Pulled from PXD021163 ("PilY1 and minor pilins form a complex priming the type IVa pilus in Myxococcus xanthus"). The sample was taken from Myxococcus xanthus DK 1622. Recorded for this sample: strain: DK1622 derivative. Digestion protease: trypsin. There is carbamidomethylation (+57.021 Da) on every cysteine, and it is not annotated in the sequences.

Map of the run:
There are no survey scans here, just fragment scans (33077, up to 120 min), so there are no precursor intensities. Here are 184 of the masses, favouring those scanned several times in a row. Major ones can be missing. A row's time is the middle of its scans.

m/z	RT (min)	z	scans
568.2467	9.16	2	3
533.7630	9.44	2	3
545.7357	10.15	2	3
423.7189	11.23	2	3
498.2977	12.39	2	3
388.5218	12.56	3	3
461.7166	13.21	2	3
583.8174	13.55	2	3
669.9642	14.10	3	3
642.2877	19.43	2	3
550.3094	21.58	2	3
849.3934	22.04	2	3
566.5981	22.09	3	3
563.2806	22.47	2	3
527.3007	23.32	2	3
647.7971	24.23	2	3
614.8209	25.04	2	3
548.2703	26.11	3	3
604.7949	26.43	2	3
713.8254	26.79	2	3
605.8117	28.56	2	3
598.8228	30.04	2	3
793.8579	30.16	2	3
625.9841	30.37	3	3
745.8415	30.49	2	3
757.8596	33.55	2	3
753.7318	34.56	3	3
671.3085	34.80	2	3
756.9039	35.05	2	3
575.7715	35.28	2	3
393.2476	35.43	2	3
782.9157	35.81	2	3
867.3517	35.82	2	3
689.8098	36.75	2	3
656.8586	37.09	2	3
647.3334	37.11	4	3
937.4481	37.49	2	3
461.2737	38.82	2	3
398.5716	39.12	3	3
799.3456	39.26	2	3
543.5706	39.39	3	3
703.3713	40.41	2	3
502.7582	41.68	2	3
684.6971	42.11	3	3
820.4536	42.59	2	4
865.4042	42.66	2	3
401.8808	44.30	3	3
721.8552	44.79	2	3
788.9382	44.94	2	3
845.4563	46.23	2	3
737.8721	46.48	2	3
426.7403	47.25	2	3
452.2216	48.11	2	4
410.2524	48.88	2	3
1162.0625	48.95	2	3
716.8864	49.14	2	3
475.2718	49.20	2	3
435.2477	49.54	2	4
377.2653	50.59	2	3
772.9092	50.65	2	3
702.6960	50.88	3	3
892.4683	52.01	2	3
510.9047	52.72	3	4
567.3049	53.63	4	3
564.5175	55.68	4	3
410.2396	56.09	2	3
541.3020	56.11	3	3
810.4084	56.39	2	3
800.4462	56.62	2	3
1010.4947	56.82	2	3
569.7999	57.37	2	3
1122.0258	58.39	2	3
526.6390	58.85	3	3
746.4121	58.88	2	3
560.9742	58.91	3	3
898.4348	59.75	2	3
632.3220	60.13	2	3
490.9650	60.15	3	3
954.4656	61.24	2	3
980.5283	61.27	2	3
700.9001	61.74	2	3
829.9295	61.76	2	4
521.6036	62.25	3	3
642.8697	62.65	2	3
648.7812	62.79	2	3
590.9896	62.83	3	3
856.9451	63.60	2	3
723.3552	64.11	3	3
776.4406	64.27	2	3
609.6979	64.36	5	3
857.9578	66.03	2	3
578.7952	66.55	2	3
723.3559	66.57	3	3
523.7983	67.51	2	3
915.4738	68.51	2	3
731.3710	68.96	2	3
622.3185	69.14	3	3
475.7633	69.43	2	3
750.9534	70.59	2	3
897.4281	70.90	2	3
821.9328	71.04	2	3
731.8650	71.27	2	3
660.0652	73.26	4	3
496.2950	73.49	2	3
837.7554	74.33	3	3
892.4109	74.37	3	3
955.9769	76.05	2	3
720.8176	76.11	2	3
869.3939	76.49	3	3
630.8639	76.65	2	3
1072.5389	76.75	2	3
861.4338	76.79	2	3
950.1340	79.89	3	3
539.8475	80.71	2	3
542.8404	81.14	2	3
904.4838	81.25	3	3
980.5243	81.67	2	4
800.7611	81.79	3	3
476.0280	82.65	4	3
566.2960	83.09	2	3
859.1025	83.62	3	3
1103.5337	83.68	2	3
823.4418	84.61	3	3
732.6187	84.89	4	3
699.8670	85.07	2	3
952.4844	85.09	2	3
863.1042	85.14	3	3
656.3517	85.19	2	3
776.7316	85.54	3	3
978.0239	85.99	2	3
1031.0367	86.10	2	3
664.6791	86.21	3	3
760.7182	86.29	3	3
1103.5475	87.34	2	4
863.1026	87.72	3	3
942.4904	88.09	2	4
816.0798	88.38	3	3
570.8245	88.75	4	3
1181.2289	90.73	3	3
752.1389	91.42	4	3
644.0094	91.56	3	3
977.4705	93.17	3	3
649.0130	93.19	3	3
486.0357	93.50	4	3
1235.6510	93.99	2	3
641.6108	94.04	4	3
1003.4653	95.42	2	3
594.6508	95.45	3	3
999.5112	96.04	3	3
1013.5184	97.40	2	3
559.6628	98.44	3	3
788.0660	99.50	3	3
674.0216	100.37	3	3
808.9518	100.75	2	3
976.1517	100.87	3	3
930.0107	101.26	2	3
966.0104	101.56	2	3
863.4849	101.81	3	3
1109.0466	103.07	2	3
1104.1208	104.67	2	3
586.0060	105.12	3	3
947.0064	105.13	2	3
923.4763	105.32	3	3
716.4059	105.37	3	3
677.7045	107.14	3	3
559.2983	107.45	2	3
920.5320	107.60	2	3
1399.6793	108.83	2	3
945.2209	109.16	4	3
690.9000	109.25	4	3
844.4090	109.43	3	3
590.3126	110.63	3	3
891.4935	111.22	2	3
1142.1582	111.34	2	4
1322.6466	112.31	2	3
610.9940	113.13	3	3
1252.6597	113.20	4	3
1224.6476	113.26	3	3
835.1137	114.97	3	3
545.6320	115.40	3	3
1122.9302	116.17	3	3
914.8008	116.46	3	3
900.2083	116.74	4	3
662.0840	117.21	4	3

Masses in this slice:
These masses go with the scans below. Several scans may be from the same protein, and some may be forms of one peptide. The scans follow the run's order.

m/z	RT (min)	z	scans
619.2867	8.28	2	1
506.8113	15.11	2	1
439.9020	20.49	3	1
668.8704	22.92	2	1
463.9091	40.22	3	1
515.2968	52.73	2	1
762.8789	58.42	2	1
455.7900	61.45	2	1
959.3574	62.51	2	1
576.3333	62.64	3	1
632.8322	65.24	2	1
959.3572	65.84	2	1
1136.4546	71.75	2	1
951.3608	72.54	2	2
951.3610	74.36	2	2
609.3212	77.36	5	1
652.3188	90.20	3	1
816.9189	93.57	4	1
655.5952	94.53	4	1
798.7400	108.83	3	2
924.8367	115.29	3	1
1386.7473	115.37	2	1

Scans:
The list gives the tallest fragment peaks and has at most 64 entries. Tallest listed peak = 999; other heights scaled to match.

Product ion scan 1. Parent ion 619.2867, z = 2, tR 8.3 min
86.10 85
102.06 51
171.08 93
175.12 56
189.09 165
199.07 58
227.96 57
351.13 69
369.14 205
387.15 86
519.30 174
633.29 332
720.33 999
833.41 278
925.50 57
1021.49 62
Peak annotations:
175.12	y1
633.29	y6
720.33	y7
833.41	y8
1021.49	y10
199.07	b2-H2O
387.15	b4-H2O
102.06	a1
189.09	a2
86.10	imm(L/I)
Rank 1: ESSTLSGGESQR
Probability correct: 0.90

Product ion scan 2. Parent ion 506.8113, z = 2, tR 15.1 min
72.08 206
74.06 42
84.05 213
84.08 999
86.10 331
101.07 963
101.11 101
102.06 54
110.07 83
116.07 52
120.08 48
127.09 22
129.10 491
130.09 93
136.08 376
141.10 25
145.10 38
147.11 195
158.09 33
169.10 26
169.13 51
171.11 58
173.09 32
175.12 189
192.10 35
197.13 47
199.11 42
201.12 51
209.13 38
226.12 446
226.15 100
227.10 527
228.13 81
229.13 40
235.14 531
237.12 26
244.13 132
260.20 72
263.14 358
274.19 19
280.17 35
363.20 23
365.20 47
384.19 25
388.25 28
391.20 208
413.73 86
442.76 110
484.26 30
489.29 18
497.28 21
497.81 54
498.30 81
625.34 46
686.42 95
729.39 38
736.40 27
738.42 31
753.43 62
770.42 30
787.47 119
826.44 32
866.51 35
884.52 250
Peak annotations:
147.11	y1
260.20	y2
388.25	y3
686.42	y6
787.47	y7
884.52	y8
442.76	y8 2+
226.15	b2
753.43	b7
866.51	b8
129.10	y1-H2O
130.09	y1-NH3
209.13	b2-NH3
736.40	b7-NH3
101.11	a1
497.81	precursor-H2O 2+
498.30	precursor-NH3 2+
384.19	internal-PTGQ
497.28	internal-PTGQL
74.06	imm(T)
84.05	imm(Q-NH3)
84.08	imm(K-NH3)
86.10	imm(L/I)
101.07	imm(Q)
Rank 1: KPTGQLQIK
Probability correct: 0.99

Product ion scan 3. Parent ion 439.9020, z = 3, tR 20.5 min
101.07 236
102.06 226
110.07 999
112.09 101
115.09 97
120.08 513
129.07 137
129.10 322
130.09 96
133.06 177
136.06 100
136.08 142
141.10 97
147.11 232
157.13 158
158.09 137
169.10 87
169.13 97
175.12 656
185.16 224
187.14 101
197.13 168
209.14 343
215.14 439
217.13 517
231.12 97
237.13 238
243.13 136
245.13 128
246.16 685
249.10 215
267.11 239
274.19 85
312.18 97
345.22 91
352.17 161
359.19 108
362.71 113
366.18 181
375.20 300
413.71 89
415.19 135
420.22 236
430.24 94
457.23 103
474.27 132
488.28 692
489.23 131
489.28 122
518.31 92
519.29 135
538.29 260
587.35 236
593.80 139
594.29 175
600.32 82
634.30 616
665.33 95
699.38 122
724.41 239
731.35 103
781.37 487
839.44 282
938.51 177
Peak annotations:
175.12	y1
246.16	y2
375.20	y3
488.28	y4
587.35	y5
724.41	y6
362.71	y6 2+
839.44	y7
420.22	y7 2+
938.51	y8
538.29	y9 2+
359.19	y9 3+
243.13	b2
594.29	b5
731.35	b6
366.18	b6 2+
158.09	y1-NH3
593.80	y10-H2O 2+
215.14	a2
209.14	internal-HV-CO
237.13	internal-HV
249.10	internal-EH-H2O
267.11	internal-EH
102.06	imm(E)
110.07	imm(H)
112.09	imm(R-NH3)
Rank 1: IEHVDHVIEAR
Probability correct: 0.99

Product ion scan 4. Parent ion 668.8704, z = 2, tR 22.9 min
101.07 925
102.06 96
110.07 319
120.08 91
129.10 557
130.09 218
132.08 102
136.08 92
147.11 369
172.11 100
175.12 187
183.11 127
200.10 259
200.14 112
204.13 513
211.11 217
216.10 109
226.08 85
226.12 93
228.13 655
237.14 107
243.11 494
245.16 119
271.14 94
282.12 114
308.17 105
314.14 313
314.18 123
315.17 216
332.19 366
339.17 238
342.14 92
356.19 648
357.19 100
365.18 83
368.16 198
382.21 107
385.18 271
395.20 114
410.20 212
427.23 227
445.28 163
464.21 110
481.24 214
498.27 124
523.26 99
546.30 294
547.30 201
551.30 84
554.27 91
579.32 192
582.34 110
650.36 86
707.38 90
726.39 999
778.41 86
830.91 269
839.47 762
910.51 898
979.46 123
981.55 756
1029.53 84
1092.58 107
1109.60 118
Peak annotations:
147.11	y1
204.13	y2
332.19	y3
445.28	y4
582.34	y5
726.39	y7
839.47	y8
910.51	y9
981.55	y10
1109.60	y11
228.13	b2
356.19	b3
427.23	b4
498.27	b5
129.10	y1-H2O
130.09	y1-NH3
314.18	y3-H2O
315.17	y3-NH3
1092.58	y11-NH3
546.30	y11-H2O 2+
211.11	b2-NH3
339.17	b3-NH3
410.20	b4-NH3
481.24	b5-NH3
650.36	b7-H2O
200.14	a2
172.11	internal-QA-CO
200.10	internal-QA
243.11	internal-NQ
271.14	internal-QAA
282.12	internal-GSH
314.14	internal-NQA
385.18	internal-NQAA
395.20	internal-LGSH
101.07	imm(Q)
110.07	imm(H)
Rank 1: LNQAALGSHIQGK
Probability correct: 0.99

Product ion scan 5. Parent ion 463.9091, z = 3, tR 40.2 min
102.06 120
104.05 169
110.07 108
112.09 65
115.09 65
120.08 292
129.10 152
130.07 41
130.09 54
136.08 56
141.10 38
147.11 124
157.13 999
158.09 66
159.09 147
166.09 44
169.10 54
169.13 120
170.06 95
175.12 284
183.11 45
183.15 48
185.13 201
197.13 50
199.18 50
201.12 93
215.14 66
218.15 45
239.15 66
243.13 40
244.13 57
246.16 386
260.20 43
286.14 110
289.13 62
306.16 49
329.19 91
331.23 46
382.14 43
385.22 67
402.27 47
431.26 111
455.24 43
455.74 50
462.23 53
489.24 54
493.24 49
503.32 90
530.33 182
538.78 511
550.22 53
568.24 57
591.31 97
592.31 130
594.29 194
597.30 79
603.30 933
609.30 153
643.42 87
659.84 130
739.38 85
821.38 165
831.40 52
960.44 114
Peak annotations:
175.12	y1
246.16	y2
462.23	y4
609.30	y5
821.38	y7
489.24	y8 2+
538.78	y9 2+
603.30	y10 2+
659.84	y11 2+
185.13	b2
158.09	y1-NH3
594.29	y10-H2O 2+
157.13	a2
215.14	internal-LE-CO
243.13	internal-LE
385.22	internal-EVR
102.06	imm(E)
112.09	imm(R-NH3)
120.08	imm(F)
Rank 1: ALEVRPDFSEAR
Probability correct: 0.99
Likely co-fragmented peptide: EDHVSMGMTAALK/3 at m/z 463.89, with y1 147.11, y2 260.20, y3 331.23, b3 382.14, y4 402.27, y5 503.32, b5 568.24

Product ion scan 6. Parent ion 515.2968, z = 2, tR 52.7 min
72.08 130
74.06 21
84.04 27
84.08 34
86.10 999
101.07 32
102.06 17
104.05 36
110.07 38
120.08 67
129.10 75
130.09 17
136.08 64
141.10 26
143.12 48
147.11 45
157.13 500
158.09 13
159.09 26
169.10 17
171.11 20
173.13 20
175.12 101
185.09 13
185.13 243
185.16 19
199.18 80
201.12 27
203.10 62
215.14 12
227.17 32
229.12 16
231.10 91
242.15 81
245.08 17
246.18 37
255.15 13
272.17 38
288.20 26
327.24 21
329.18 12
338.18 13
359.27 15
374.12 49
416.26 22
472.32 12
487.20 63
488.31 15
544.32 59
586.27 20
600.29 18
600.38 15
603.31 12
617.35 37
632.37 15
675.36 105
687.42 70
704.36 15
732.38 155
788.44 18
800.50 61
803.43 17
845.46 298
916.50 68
Peak annotations:
175.12	y1
288.20	y2
416.26	y3
544.32	y4
675.36	y5
338.18	y5 2+
788.44	y6
845.46	y7
916.50	y8
185.13	b2
242.15	b3
158.09	y1-NH3
157.13	a2
143.12	internal-GL-CO
171.11	internal-GL
84.04	imm(Q-NH3)
86.10	imm(L/I)
101.07	imm(Q)
104.05	imm(M)
Rank 1: LAGLMQQLR
Probability correct: 0.99

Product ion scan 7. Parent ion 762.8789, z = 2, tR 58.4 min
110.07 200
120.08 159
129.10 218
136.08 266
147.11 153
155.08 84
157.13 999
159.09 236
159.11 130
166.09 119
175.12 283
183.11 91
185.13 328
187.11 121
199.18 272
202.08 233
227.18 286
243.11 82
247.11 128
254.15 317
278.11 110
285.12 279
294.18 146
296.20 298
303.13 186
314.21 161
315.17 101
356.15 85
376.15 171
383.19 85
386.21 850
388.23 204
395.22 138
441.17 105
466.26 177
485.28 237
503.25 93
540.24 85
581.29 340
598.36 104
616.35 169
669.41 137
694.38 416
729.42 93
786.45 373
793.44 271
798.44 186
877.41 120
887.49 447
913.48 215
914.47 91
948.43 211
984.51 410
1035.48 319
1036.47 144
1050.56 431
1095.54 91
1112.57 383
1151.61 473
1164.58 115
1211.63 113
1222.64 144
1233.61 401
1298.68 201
Peak annotations:
175.12	y1
388.23	y3
503.25	y4
616.35	y5
729.42	y6
786.45	y7
887.49	y8
1050.56	y9
1151.61	y10
1222.64	y11
202.08	b2
303.13	b3
285.12	b3-H2O
356.15	b4-H2O
136.08	imm(Y)
Rank 1: SNTATYTGILDNVR
Probability correct: 0.90

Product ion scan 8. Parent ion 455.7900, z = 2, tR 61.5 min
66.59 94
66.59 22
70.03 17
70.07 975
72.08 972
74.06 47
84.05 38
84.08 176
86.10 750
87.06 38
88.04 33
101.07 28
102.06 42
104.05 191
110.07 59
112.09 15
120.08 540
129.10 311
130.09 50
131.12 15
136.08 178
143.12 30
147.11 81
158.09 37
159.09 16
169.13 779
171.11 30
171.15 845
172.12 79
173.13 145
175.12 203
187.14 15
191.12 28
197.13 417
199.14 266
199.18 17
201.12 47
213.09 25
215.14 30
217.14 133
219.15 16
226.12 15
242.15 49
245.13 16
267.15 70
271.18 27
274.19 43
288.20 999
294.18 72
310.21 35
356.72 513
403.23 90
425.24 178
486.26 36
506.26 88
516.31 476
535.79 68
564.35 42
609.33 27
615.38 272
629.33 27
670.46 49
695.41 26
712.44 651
Peak annotations:
175.12	y1
288.20	y2
403.23	y3
516.31	y4
615.38	y5
712.44	y6
356.72	y6 2+
199.14	b2
158.09	y1-NH3
271.18	y2-NH3
695.41	y6-NH3
171.15	a2
169.13	internal-VP-CO
197.13	internal-VP
310.21	internal-PVL
425.24	internal-PVLD
70.07	imm(P)
72.08	imm(V)
86.10	imm(L/I)
88.04	imm(D)
112.09	imm(R-NH3)
Rank 1: VVPVLDLR
Probability correct: 0.99

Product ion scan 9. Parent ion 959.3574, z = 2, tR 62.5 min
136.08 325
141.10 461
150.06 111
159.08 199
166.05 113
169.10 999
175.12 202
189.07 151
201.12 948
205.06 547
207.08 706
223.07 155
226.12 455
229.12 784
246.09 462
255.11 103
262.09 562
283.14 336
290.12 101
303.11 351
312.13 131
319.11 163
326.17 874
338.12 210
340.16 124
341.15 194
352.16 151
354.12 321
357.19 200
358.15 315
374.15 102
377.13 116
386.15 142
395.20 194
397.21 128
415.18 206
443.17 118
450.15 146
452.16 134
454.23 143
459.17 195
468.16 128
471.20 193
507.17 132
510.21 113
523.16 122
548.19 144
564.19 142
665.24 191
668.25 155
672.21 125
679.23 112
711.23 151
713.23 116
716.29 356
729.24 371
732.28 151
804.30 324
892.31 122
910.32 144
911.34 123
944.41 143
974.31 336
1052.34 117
Peak annotations:
150.06	y1
207.08	y2
354.12	y3
468.16	y5
672.21	y7
729.24	y8
974.31	y11
229.12	b2
326.17	b3
397.21	b4
454.23	b5
944.41	b11
189.07	y2-H2O
290.12	y3-CH4SO
665.24	y8-CH4SO
910.32	y11-CH4SO
201.12	a2
226.12	internal-PAG
246.09	internal-GGM
262.09	internal-GGM[+15.9949]
283.14	internal-PAGG
303.11	internal-GGGM
319.11	internal-GGM[+15.9949]G
340.16	internal-PAGGG
471.20	internal-PAGGGM
Rank 1: DLPAGGGMGGMGGMGGM[+15.9949]GGM[+15.9949]GM
Probability correct: 0.85
Alternatives: DLPAGGGMGGMGGMGGM[+15.9949]GGMGM[+15.9949] (0.10)

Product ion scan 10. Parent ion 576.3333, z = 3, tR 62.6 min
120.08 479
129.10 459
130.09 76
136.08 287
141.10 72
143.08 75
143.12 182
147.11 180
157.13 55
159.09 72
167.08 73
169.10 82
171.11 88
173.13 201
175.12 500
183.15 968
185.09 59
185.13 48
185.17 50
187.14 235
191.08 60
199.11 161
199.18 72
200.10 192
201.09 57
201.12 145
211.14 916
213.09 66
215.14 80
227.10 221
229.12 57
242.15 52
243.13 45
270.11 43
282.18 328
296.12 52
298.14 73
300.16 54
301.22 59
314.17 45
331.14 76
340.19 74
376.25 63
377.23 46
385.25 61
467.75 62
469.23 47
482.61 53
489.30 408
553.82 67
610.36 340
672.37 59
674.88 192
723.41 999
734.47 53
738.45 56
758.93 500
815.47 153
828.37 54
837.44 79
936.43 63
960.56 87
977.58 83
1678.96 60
Peak annotations:
175.12	y1
385.25	y3
376.25	y6 2+
977.58	y8
489.30	y8 2+
553.82	y9 2+
610.36	y10 2+
674.88	y11 2+
723.41	y12 2+
482.61	y12 3+
758.93	y13 2+
815.47	y14 2+
211.14	b2
282.18	b3
734.47	y6-NH3
960.56	y8-NH3
183.15	a2
141.10	internal-AP-CO
157.13	internal-LA-CO
169.10	internal-AP
185.13	internal-LA
199.11	internal-PE-CO
215.14	internal-EL-CO
227.10	internal-PE
243.13	internal-EL
298.14	internal-APE
340.19	internal-PEL
469.23	internal-PELE
Rank 1: PLAPELEPEPIRPLR
Probability correct: 0.90

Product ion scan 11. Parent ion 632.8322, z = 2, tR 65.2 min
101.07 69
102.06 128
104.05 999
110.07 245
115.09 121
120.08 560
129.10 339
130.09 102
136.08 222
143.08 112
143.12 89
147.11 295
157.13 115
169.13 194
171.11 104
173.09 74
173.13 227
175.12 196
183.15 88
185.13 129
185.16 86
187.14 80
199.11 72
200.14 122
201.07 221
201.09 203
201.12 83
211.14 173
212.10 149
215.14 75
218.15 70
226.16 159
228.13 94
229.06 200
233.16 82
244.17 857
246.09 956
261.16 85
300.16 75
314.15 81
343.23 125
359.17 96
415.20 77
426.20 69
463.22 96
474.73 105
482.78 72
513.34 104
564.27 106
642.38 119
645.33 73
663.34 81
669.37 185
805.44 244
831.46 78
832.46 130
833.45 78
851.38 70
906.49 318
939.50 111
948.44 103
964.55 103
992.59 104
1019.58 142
Peak annotations:
147.11	y1
244.17	y2
343.23	y3
513.34	y5
642.38	y6
805.44	y7
906.49	y8
1019.58	y9
246.09	b2
359.17	b3
129.10	y1-H2O
130.09	y1-NH3
226.16	y2-H2O
229.06	b2-NH3
143.12	internal-GL-CO
171.11	internal-GL
187.14	internal-LT-CO
200.14	internal-NL-CO
215.14	internal-LT
228.13	internal-NL
300.16	internal-EGL
463.22	internal-YEGL
102.06	imm(E)
104.05	imm(M)
136.08	imm(Y)
Rank 1: MNLTYEGLVPK
Probability correct: 0.99

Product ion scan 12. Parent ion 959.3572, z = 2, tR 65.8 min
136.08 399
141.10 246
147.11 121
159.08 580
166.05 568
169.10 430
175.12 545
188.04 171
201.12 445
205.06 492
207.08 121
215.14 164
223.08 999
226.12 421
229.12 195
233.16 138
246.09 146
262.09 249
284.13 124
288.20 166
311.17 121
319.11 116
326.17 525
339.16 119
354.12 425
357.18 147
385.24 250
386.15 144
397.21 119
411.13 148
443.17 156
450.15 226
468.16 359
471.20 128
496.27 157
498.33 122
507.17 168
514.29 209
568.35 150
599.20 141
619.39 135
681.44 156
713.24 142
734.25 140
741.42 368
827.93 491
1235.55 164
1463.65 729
Peak annotations:
166.05	y1
223.08	y2
354.12	y3
411.13	y4
468.16	y5
599.20	y6
713.24	y8
229.12	b2
326.17	b3
397.21	b4
159.08	y2-CH4SO
205.06	y2-H2O
201.12	a2
226.12	internal-PAG
246.09	internal-GGM
262.09	internal-GGM[+15.9949]
319.11	internal-GGM[+15.9949]G
471.20	internal-PAGGGM
Rank 1: DLPAGGGMGGM[+15.9949]GGMGGMGGMGM[+15.9949]
Probability correct: 0.40
Alternatives: DLPAGGGMGGMGGM[+15.9949]GGMGGMGM[+15.9949] (0.25); DLPAGGGM[+15.9949]GGMGGMGGMGGMGM[+15.9949] (0.25)

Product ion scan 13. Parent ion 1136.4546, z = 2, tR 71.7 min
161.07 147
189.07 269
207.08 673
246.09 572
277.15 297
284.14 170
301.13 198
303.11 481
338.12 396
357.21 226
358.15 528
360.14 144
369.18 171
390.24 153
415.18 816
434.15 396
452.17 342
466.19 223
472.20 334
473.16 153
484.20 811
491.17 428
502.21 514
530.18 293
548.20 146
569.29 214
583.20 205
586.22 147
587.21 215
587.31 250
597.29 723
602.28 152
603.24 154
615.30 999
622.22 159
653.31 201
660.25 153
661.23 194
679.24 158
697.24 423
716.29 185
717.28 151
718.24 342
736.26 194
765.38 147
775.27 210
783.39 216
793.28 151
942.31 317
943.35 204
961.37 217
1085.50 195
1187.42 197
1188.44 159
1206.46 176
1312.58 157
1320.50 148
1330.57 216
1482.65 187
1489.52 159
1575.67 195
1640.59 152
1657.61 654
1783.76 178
Peak annotations:
207.08	y2
338.12	y3
452.17	y5
583.20	y6
697.24	y8
1187.42	y14
1489.52	y18
1657.61	y20
502.21	b4
615.30	b5
783.39	b7
1085.50	b11
1330.57	b14
1575.67	b17
189.07	y2-H2O
369.18	b3-H2O
484.20	b4-H2O
597.29	b5-H2O
765.38	b7-H2O
1312.58	b14-H2O
587.31	a5
246.09	internal-GGM
303.11	internal-GGGM
357.21	internal-KDL
Rank 1: EEKDLPAGGGMGGMGGMGGMGGMGM
Probability correct: 0.90

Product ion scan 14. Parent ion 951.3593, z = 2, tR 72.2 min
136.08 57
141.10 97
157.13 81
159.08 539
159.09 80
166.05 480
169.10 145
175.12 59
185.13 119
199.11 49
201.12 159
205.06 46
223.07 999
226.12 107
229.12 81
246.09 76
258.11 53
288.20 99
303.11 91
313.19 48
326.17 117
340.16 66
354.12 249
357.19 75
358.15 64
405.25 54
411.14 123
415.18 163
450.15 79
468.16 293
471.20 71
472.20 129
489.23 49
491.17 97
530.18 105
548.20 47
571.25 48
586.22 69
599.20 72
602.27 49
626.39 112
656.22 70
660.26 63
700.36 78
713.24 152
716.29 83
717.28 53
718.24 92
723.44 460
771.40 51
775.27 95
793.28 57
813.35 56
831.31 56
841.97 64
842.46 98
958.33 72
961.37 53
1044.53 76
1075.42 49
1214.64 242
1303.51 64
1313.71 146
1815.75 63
Compared with scan 9, the neutral mass is about 16.00 Da lighter. Recurring here: scan 9's b2, b3, y3 and y5. Moved by the same mass: scan 9's y7 to 656.22, y8 to 713.24, y11 to 958.33.
Peak annotations:
166.05	y1
223.07	y2
354.12	y3
411.14	y4
468.16	y5
599.20	y6
656.22	y7
713.24	y8
958.33	y11
229.12	b2
326.17	b3
813.35	b10
1303.51	b16
159.08	y2-CH4SO
205.06	y2-H2O
201.12	a2
226.12	internal-PAG
246.09	internal-GGM
303.11	internal-GGGM
340.16	internal-PAGGG
471.20	internal-PAGGGM
Rank 1: DLPAGGGMGGMGGMGGMGGMGM[+15.9949]
Probability correct: 0.99
Likely co-fragmented peptide: EAGMTVVGLTTAAPEADLR/2 at m/z 951.49, with y1 175.12, b3 258.11, y2 288.20, y6 700.36, y7 771.40, y10 1044.53, y12 1214.64, y13 1313.71

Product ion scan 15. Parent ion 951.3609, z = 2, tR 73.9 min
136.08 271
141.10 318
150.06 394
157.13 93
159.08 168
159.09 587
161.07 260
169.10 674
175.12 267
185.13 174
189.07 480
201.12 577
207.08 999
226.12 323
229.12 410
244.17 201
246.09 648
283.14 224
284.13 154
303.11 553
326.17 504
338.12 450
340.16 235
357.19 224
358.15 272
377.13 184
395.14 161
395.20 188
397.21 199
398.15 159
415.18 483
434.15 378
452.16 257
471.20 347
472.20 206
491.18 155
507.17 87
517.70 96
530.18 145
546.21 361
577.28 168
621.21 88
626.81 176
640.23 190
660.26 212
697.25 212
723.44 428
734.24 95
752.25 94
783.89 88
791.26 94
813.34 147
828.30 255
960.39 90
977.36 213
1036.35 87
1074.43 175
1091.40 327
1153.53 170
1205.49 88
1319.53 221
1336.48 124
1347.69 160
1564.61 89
Same precursor as scan 14, but 2 min later. A modification may sit on another residue here, which would move the fragments between the two sites. Shared peaks include scan 14's b2, b3 and b10.
Peak annotations:
150.06	y1
207.08	y2
338.12	y3
395.14	y4
452.16	y5
640.23	y7
697.25	y8
828.30	y9
229.12	b2
326.17	b3
397.21	b4
813.34	b10
960.39	b11
1074.43	b13
1205.49	b14
1319.53	b16
1564.61	b19
189.07	y2-H2O
377.13	y4-H2O
201.12	a2
226.12	internal-PAG
246.09	internal-GGM
283.14	internal-PAGG
303.11	internal-GGGM
340.16	internal-PAGGG
471.20	internal-PAGGGM
Rank 1: DLPAGGGMGGM[+15.9949]GGMGGMGGMGM
Probability correct: 0.80
Alternatives: DLPAGGGM[+15.9949]GGMGGMGGMGGMGM (0.20)

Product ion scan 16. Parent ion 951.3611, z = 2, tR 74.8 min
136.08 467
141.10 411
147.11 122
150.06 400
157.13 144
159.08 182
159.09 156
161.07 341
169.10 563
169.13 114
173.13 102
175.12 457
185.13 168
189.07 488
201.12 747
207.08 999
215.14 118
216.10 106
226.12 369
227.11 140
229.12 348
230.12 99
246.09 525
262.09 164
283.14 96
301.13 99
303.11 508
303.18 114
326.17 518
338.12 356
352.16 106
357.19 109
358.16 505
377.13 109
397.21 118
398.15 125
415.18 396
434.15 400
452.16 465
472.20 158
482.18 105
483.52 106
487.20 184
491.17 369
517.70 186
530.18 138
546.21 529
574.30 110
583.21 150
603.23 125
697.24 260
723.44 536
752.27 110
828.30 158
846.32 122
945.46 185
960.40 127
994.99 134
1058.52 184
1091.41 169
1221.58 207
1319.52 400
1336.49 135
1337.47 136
Compared with scan 9, the neutral mass is about 15.99 Da lighter. Recurring here: scan 9's b2, b3, b4, y1 and y2. Shifted by that mass: that scan's y3 to 338.12, y5 to 452.16.
Peak annotations:
150.06	y1
207.08	y2
338.12	y3
452.16	y5
583.21	y6
828.30	y9
229.12	b2
326.17	b3
397.21	b4
1319.52	b16
189.07	y2-H2O
377.13	y4-H2O
201.12	a2
226.12	internal-PAG
246.09	internal-GGM
262.09	internal-GGM[+15.9949]
283.14	internal-PAGG
303.11	internal-GGGM
Rank 1: DLPAGGGMGGM[+15.9949]GGMGGMGGMGM
Probability correct: 0.55
Alternatives: DLPAGGGM[+15.9949]GGMGGMGGMGGMGM (0.40); DLPAGGGMGGMGGM[+15.9949]GGMGGMGM (0.05)

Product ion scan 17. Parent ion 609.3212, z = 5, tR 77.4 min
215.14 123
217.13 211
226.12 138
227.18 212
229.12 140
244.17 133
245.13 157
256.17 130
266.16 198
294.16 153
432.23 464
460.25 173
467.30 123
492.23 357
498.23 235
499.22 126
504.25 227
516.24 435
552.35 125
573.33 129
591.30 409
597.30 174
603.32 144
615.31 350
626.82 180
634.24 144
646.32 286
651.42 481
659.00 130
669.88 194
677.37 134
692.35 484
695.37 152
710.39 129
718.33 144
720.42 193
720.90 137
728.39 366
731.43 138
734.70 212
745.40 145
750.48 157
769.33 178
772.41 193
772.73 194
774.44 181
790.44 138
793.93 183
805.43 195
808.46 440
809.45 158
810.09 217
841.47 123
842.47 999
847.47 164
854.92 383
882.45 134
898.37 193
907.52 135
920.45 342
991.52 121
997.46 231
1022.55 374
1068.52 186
Peak annotations:
244.17	y2
432.23	y4
646.32	y6
745.40	y7
882.45	y8
997.46	y9
1068.52	y10
591.30	y11 2+
626.82	y12 2+
854.92	y16 2+
734.70	y20 3+
772.41	y21 3+
810.09	y22 3+
516.24	b5
615.31	b6
728.39	b7
841.47	b8
226.12	b2-H2O
498.23	b5-H2O
499.22	b5-NH3
597.30	b6-H2O
710.39	b7-H2O
256.17	internal-AIA
Rank 1: DKGNTVLIVEHKPDMIAIADHVVDMGPK
Probability correct: 0.99
Likely co-fragmented peptide: VPTPNVSLVDLTVNTEK/3 at m/z 609.34, with b7 695.37, b8 808.46, b9 907.52, b10 1022.55

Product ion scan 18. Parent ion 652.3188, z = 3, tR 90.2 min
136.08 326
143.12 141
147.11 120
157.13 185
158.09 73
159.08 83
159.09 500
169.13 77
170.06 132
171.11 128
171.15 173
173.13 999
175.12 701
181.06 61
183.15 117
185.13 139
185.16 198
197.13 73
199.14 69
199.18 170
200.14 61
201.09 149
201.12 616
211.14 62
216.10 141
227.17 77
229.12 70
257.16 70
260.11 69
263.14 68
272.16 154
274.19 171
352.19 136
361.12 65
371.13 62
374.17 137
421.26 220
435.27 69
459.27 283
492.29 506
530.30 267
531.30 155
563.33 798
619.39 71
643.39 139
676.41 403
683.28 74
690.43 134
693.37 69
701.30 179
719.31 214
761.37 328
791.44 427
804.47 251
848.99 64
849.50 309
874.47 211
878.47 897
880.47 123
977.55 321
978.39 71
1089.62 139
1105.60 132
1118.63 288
Peak annotations:
175.12	y1
274.19	y2
421.26	y3
492.29	y4
563.33	y5
676.41	y6
791.44	y7
878.47	y8
977.55	y9
1105.60	y10
201.12	b2
272.16	b3
719.31	b7
158.09	y1-NH3
257.16	y2-NH3
701.30	b7-H2O
173.13	a2
157.13	internal-IA-CO
185.13	internal-IA
201.09	internal-AE
229.12	internal-DL
260.11	internal-MQ
361.12	internal-AEC
Rank 1: SIAECSAMQVSDLAAFVR
Probability correct: 0.99

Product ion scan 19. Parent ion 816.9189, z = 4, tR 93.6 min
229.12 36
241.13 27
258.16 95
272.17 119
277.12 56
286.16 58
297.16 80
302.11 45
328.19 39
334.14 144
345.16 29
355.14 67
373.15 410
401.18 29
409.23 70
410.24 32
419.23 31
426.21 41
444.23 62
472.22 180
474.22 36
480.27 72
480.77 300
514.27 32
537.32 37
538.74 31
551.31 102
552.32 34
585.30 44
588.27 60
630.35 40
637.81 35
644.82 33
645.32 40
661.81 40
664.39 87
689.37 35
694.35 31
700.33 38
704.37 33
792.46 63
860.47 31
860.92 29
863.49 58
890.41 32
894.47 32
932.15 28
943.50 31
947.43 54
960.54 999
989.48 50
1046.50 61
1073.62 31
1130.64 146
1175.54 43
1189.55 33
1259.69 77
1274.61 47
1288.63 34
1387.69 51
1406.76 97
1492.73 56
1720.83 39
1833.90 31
Peak annotations:
272.17	y2
409.23	y3
480.27	y4
551.31	y5
664.39	y6
792.46	y7
863.49	y8
960.54	y9
480.77	y9 2+
1073.62	y10
537.32	y10 2+
1130.64	y11
1259.69	y12
630.35	y12 2+
1406.76	y13
373.15	b3
472.22	b4
585.30	b5
700.33	b6
645.32	b13 2+
943.50	y9-NH3
355.14	b3-H2O
345.16	a3
444.23	a4
229.12	internal-ID
258.16	internal-WV-CO
277.12	internal-FE
286.16	internal-WV
297.16	internal-PAQ
302.11	internal-DW
328.19	internal-VID
334.14	internal-FEG
401.18	internal-DWV
410.24	internal-LPAQ
514.27	internal-DWVI
552.32	internal-PAQLAA
Rank 1: ADWVIDLGPGAGHEGGQVVFEGLPAQLAAHPR
Probability correct: 0.99

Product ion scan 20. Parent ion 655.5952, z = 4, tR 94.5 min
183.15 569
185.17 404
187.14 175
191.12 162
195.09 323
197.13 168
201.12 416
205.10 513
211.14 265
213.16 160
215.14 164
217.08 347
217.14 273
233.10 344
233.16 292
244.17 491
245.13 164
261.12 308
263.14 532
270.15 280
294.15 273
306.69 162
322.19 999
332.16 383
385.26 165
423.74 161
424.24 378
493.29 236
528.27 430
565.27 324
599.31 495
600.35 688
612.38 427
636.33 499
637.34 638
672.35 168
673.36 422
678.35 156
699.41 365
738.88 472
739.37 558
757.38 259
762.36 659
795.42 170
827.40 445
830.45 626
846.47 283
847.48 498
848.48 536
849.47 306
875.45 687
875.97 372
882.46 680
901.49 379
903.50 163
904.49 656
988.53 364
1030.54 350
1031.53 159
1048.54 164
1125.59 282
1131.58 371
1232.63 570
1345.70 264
Peak annotations:
244.17	y2
600.35	y5
699.41	y6
830.45	y7
901.49	y8
1030.54	y9
1131.58	y10
1232.63	y11
1345.70	y12
673.36	y12 2+
738.88	y13 2+
795.42	y14 2+
882.46	y16 2+
528.27	b5
599.31	b6
757.38	b8
739.37	b8-H2O
1125.59	b12-H2O
332.16	internal-SLM
Rank 1: TALQNAASVSSLMLTTEAMVAERPK
Probability correct: 0.98

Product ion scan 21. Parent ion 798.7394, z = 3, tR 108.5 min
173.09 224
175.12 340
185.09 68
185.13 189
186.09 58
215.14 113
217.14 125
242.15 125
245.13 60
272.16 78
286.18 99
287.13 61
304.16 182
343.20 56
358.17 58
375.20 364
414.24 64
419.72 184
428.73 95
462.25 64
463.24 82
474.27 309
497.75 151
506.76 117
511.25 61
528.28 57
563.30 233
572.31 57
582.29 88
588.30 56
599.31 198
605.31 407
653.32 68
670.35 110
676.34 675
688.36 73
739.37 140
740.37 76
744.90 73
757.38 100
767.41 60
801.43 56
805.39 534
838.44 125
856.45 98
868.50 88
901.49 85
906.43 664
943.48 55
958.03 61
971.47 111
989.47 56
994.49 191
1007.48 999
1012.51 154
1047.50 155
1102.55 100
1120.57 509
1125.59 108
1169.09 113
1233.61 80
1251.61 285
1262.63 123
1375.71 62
Relative to scan 20, this peptide measures about 225.16 Da lighter. Recurring here: that scan's b5, b6 and b8. Moved by the same mass: scan 20's y5 to 375.20 (y3 here), y6 to 474.27 (y4 here), y7 to 605.31 (y5 here), y8 to 676.34 (y6 here), y9 to 805.39 (y7 here).
Peak annotations:
175.12	y1
304.16	y2
375.20	y3
474.27	y4
605.31	y5
676.34	y6
805.39	y7
906.43	y8
1007.48	y9
1120.57	y10
1251.61	y11
173.09	b2
286.18	b3
414.24	b4
528.28	b5
599.31	b6
670.35	b7
757.38	b8
856.45	b9
943.48	b10
287.13	y2-NH3
358.17	y3-NH3
989.47	y9-H2O
1102.55	y10-H2O
1233.61	y11-H2O
511.25	b5-NH3
582.29	b6-NH3
653.32	b7-NH3
739.37	b8-H2O
838.44	b9-H2O
1012.51	b11-H2O
1125.59	b12-H2O
185.13	internal-AL
186.09	internal-NA
215.14	internal-LT
217.14	internal-LM-CO
242.15	internal-LQ
245.13	internal-LM
Rank 1: TALQNAASVSSLMLTTEAMVAER
Probability correct: 0.99

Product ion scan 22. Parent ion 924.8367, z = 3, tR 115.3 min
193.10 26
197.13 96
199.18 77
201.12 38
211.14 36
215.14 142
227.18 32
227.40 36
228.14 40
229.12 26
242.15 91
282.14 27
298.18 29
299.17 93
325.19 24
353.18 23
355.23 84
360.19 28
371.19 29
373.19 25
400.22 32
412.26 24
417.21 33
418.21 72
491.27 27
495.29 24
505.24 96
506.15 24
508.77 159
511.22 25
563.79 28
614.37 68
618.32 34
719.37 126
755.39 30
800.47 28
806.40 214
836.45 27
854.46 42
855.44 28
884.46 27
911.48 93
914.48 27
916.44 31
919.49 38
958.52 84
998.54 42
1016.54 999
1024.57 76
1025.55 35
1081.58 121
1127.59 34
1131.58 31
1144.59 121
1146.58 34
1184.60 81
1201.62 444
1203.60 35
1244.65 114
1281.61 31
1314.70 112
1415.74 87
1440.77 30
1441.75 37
Peak annotations:
418.21	y4
505.24	y5
618.32	y6
719.37	y7
360.19	y7 2+
806.40	y8
919.49	y9
1016.54	y10
508.77	y10 2+
1144.59	y11
1201.62	y12
1314.70	y13
1415.74	y14
227.18	b2
355.23	b3
412.26	b4
755.39	b7
854.46	b8
911.48	b9
1024.57	b10
1081.58	b11
1244.65	b12
998.54	y10-H2O
563.79	y11-H2O 2+
1184.60	y12-NH3
836.45	b8-H2O
1440.77	b14-H2O
1441.75	b14-NH3
199.18	a2
197.13	internal-LT-H2O
201.12	internal-LS
211.14	internal-PL
215.14	internal-LT
228.14	internal-GLG
229.12	internal-LD
242.15	internal-LQ
298.18	internal-PLS
299.17	internal-LQG
400.22	internal-TLGQ
Rank 1: ILQGLDDVGLGYLTLGQPLSTLSGGER
Probability correct: 0.90

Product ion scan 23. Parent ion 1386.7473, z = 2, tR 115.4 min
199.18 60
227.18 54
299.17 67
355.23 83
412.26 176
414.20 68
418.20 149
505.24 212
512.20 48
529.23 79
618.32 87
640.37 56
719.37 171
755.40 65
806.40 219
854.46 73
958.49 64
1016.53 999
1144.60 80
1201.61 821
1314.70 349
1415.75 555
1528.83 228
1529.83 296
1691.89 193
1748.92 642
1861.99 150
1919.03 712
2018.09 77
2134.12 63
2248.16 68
The same neutral mass as scan 22, in a different charge state and at about the same time. Recurring here: scan 22's y6, y7, y8, y10, y11, y12, y13 and y14.
Peak annotations:
418.20	y4
505.24	y5
618.32	y6
719.37	y7
806.40	y8
1016.53	y10
1144.60	y11
1201.61	y12
1314.70	y13
1415.75	y14
1528.83	y15
1691.89	y16
1748.92	y17
1861.99	y18
1919.03	y19
2018.09	y20
2248.16	y22
227.18	b2
355.23	b3
412.26	b4
640.37	b6
755.40	b7
854.46	b8
199.18	a2
299.17	internal-LQG
414.20	internal-QGLD
1529.83	y15 isotope
Rank 1: ILQGLDDVGLGYLTLGQPLSTLSGGER
Probability correct: 0.99

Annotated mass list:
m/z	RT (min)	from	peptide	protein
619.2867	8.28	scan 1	ESSTLSGGESQR	snorO
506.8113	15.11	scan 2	KPTGQLQIK	snorO
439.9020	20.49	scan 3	IEHVDHVIEAR	cheW
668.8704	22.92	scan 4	LNQAALGSHIQGK	snorO
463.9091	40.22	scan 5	ALEVRPDFSEAR	tgl
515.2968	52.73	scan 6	LAGLMQQLR	snorO
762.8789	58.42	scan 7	SNTATYTGILDNVR	snorO
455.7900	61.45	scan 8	VVPVLDLR	cheW
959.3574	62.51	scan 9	DLPAGGGMGGMGGMGGM[+15.9949]GGM[+15.9949]GM (site uncertain)	groEL2
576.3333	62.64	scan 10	PLAPELEPEPIRPLR	-
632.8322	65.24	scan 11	MNLTYEGLVPK	snorO
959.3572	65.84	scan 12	DLPAGGGMGGM[+15.9949]GGMGGMGGMGM[+15.9949] (site uncertain)	groEL2
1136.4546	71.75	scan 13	EEKDLPAGGGMGGMGGMGGMGGMGM	groEL2
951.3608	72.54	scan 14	DLPAGGGMGGMGGMGGMGGMGM[+15.9949]	groEL2
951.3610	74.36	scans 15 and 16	DLPAGGGMGGM[+15.9949]GGMGGMGGMGM (site uncertain)	groEL2
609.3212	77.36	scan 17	DKGNTVLIVEHKPDMIAIADHVVDMGPK	snorO
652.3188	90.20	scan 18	SIAECSAMQVSDLAAFVR	snorO
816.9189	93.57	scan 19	ADWVIDLGPGAGHEGGQVVFEGLPAQLAAHPR	snorO
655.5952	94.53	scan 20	TALQNAASVSSLMLTTEAMVAERPK	groEL2
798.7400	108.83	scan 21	TALQNAASVSSLMLTTEAMVAER	groEL2
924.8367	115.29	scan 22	ILQGLDDVGLGYLTLGQPLSTLSGGER	snorO
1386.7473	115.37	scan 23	ILQGLDDVGLGYLTLGQPLSTLSGGER	snorO

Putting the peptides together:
- Scans 1, 2, 4, 6, 7, 11, 17, 18, 19, 22 and 23: 10 peptides of UvrABC system protein A (snorO, Q1D8L1). These scans cover residues 217-227, 265-295, 329-340, 373-409, 449-457, 516-529, 619-645 and 705-736 of its 749 residues.
- Scans 3 and 8: 2 peptides of Chemotaxis protein CheW (cheW, Q1D8X1). These scans cover residues 74-84 and 106-113 of its 194 residues.
- Scans 9, 12, 13, 14, 15, 16, 20 and 21: 4 peptides of Chaperonin GroEL 2 (groEL2, Q1D2S1). These scans cover residues 500-549 of its 549 residues.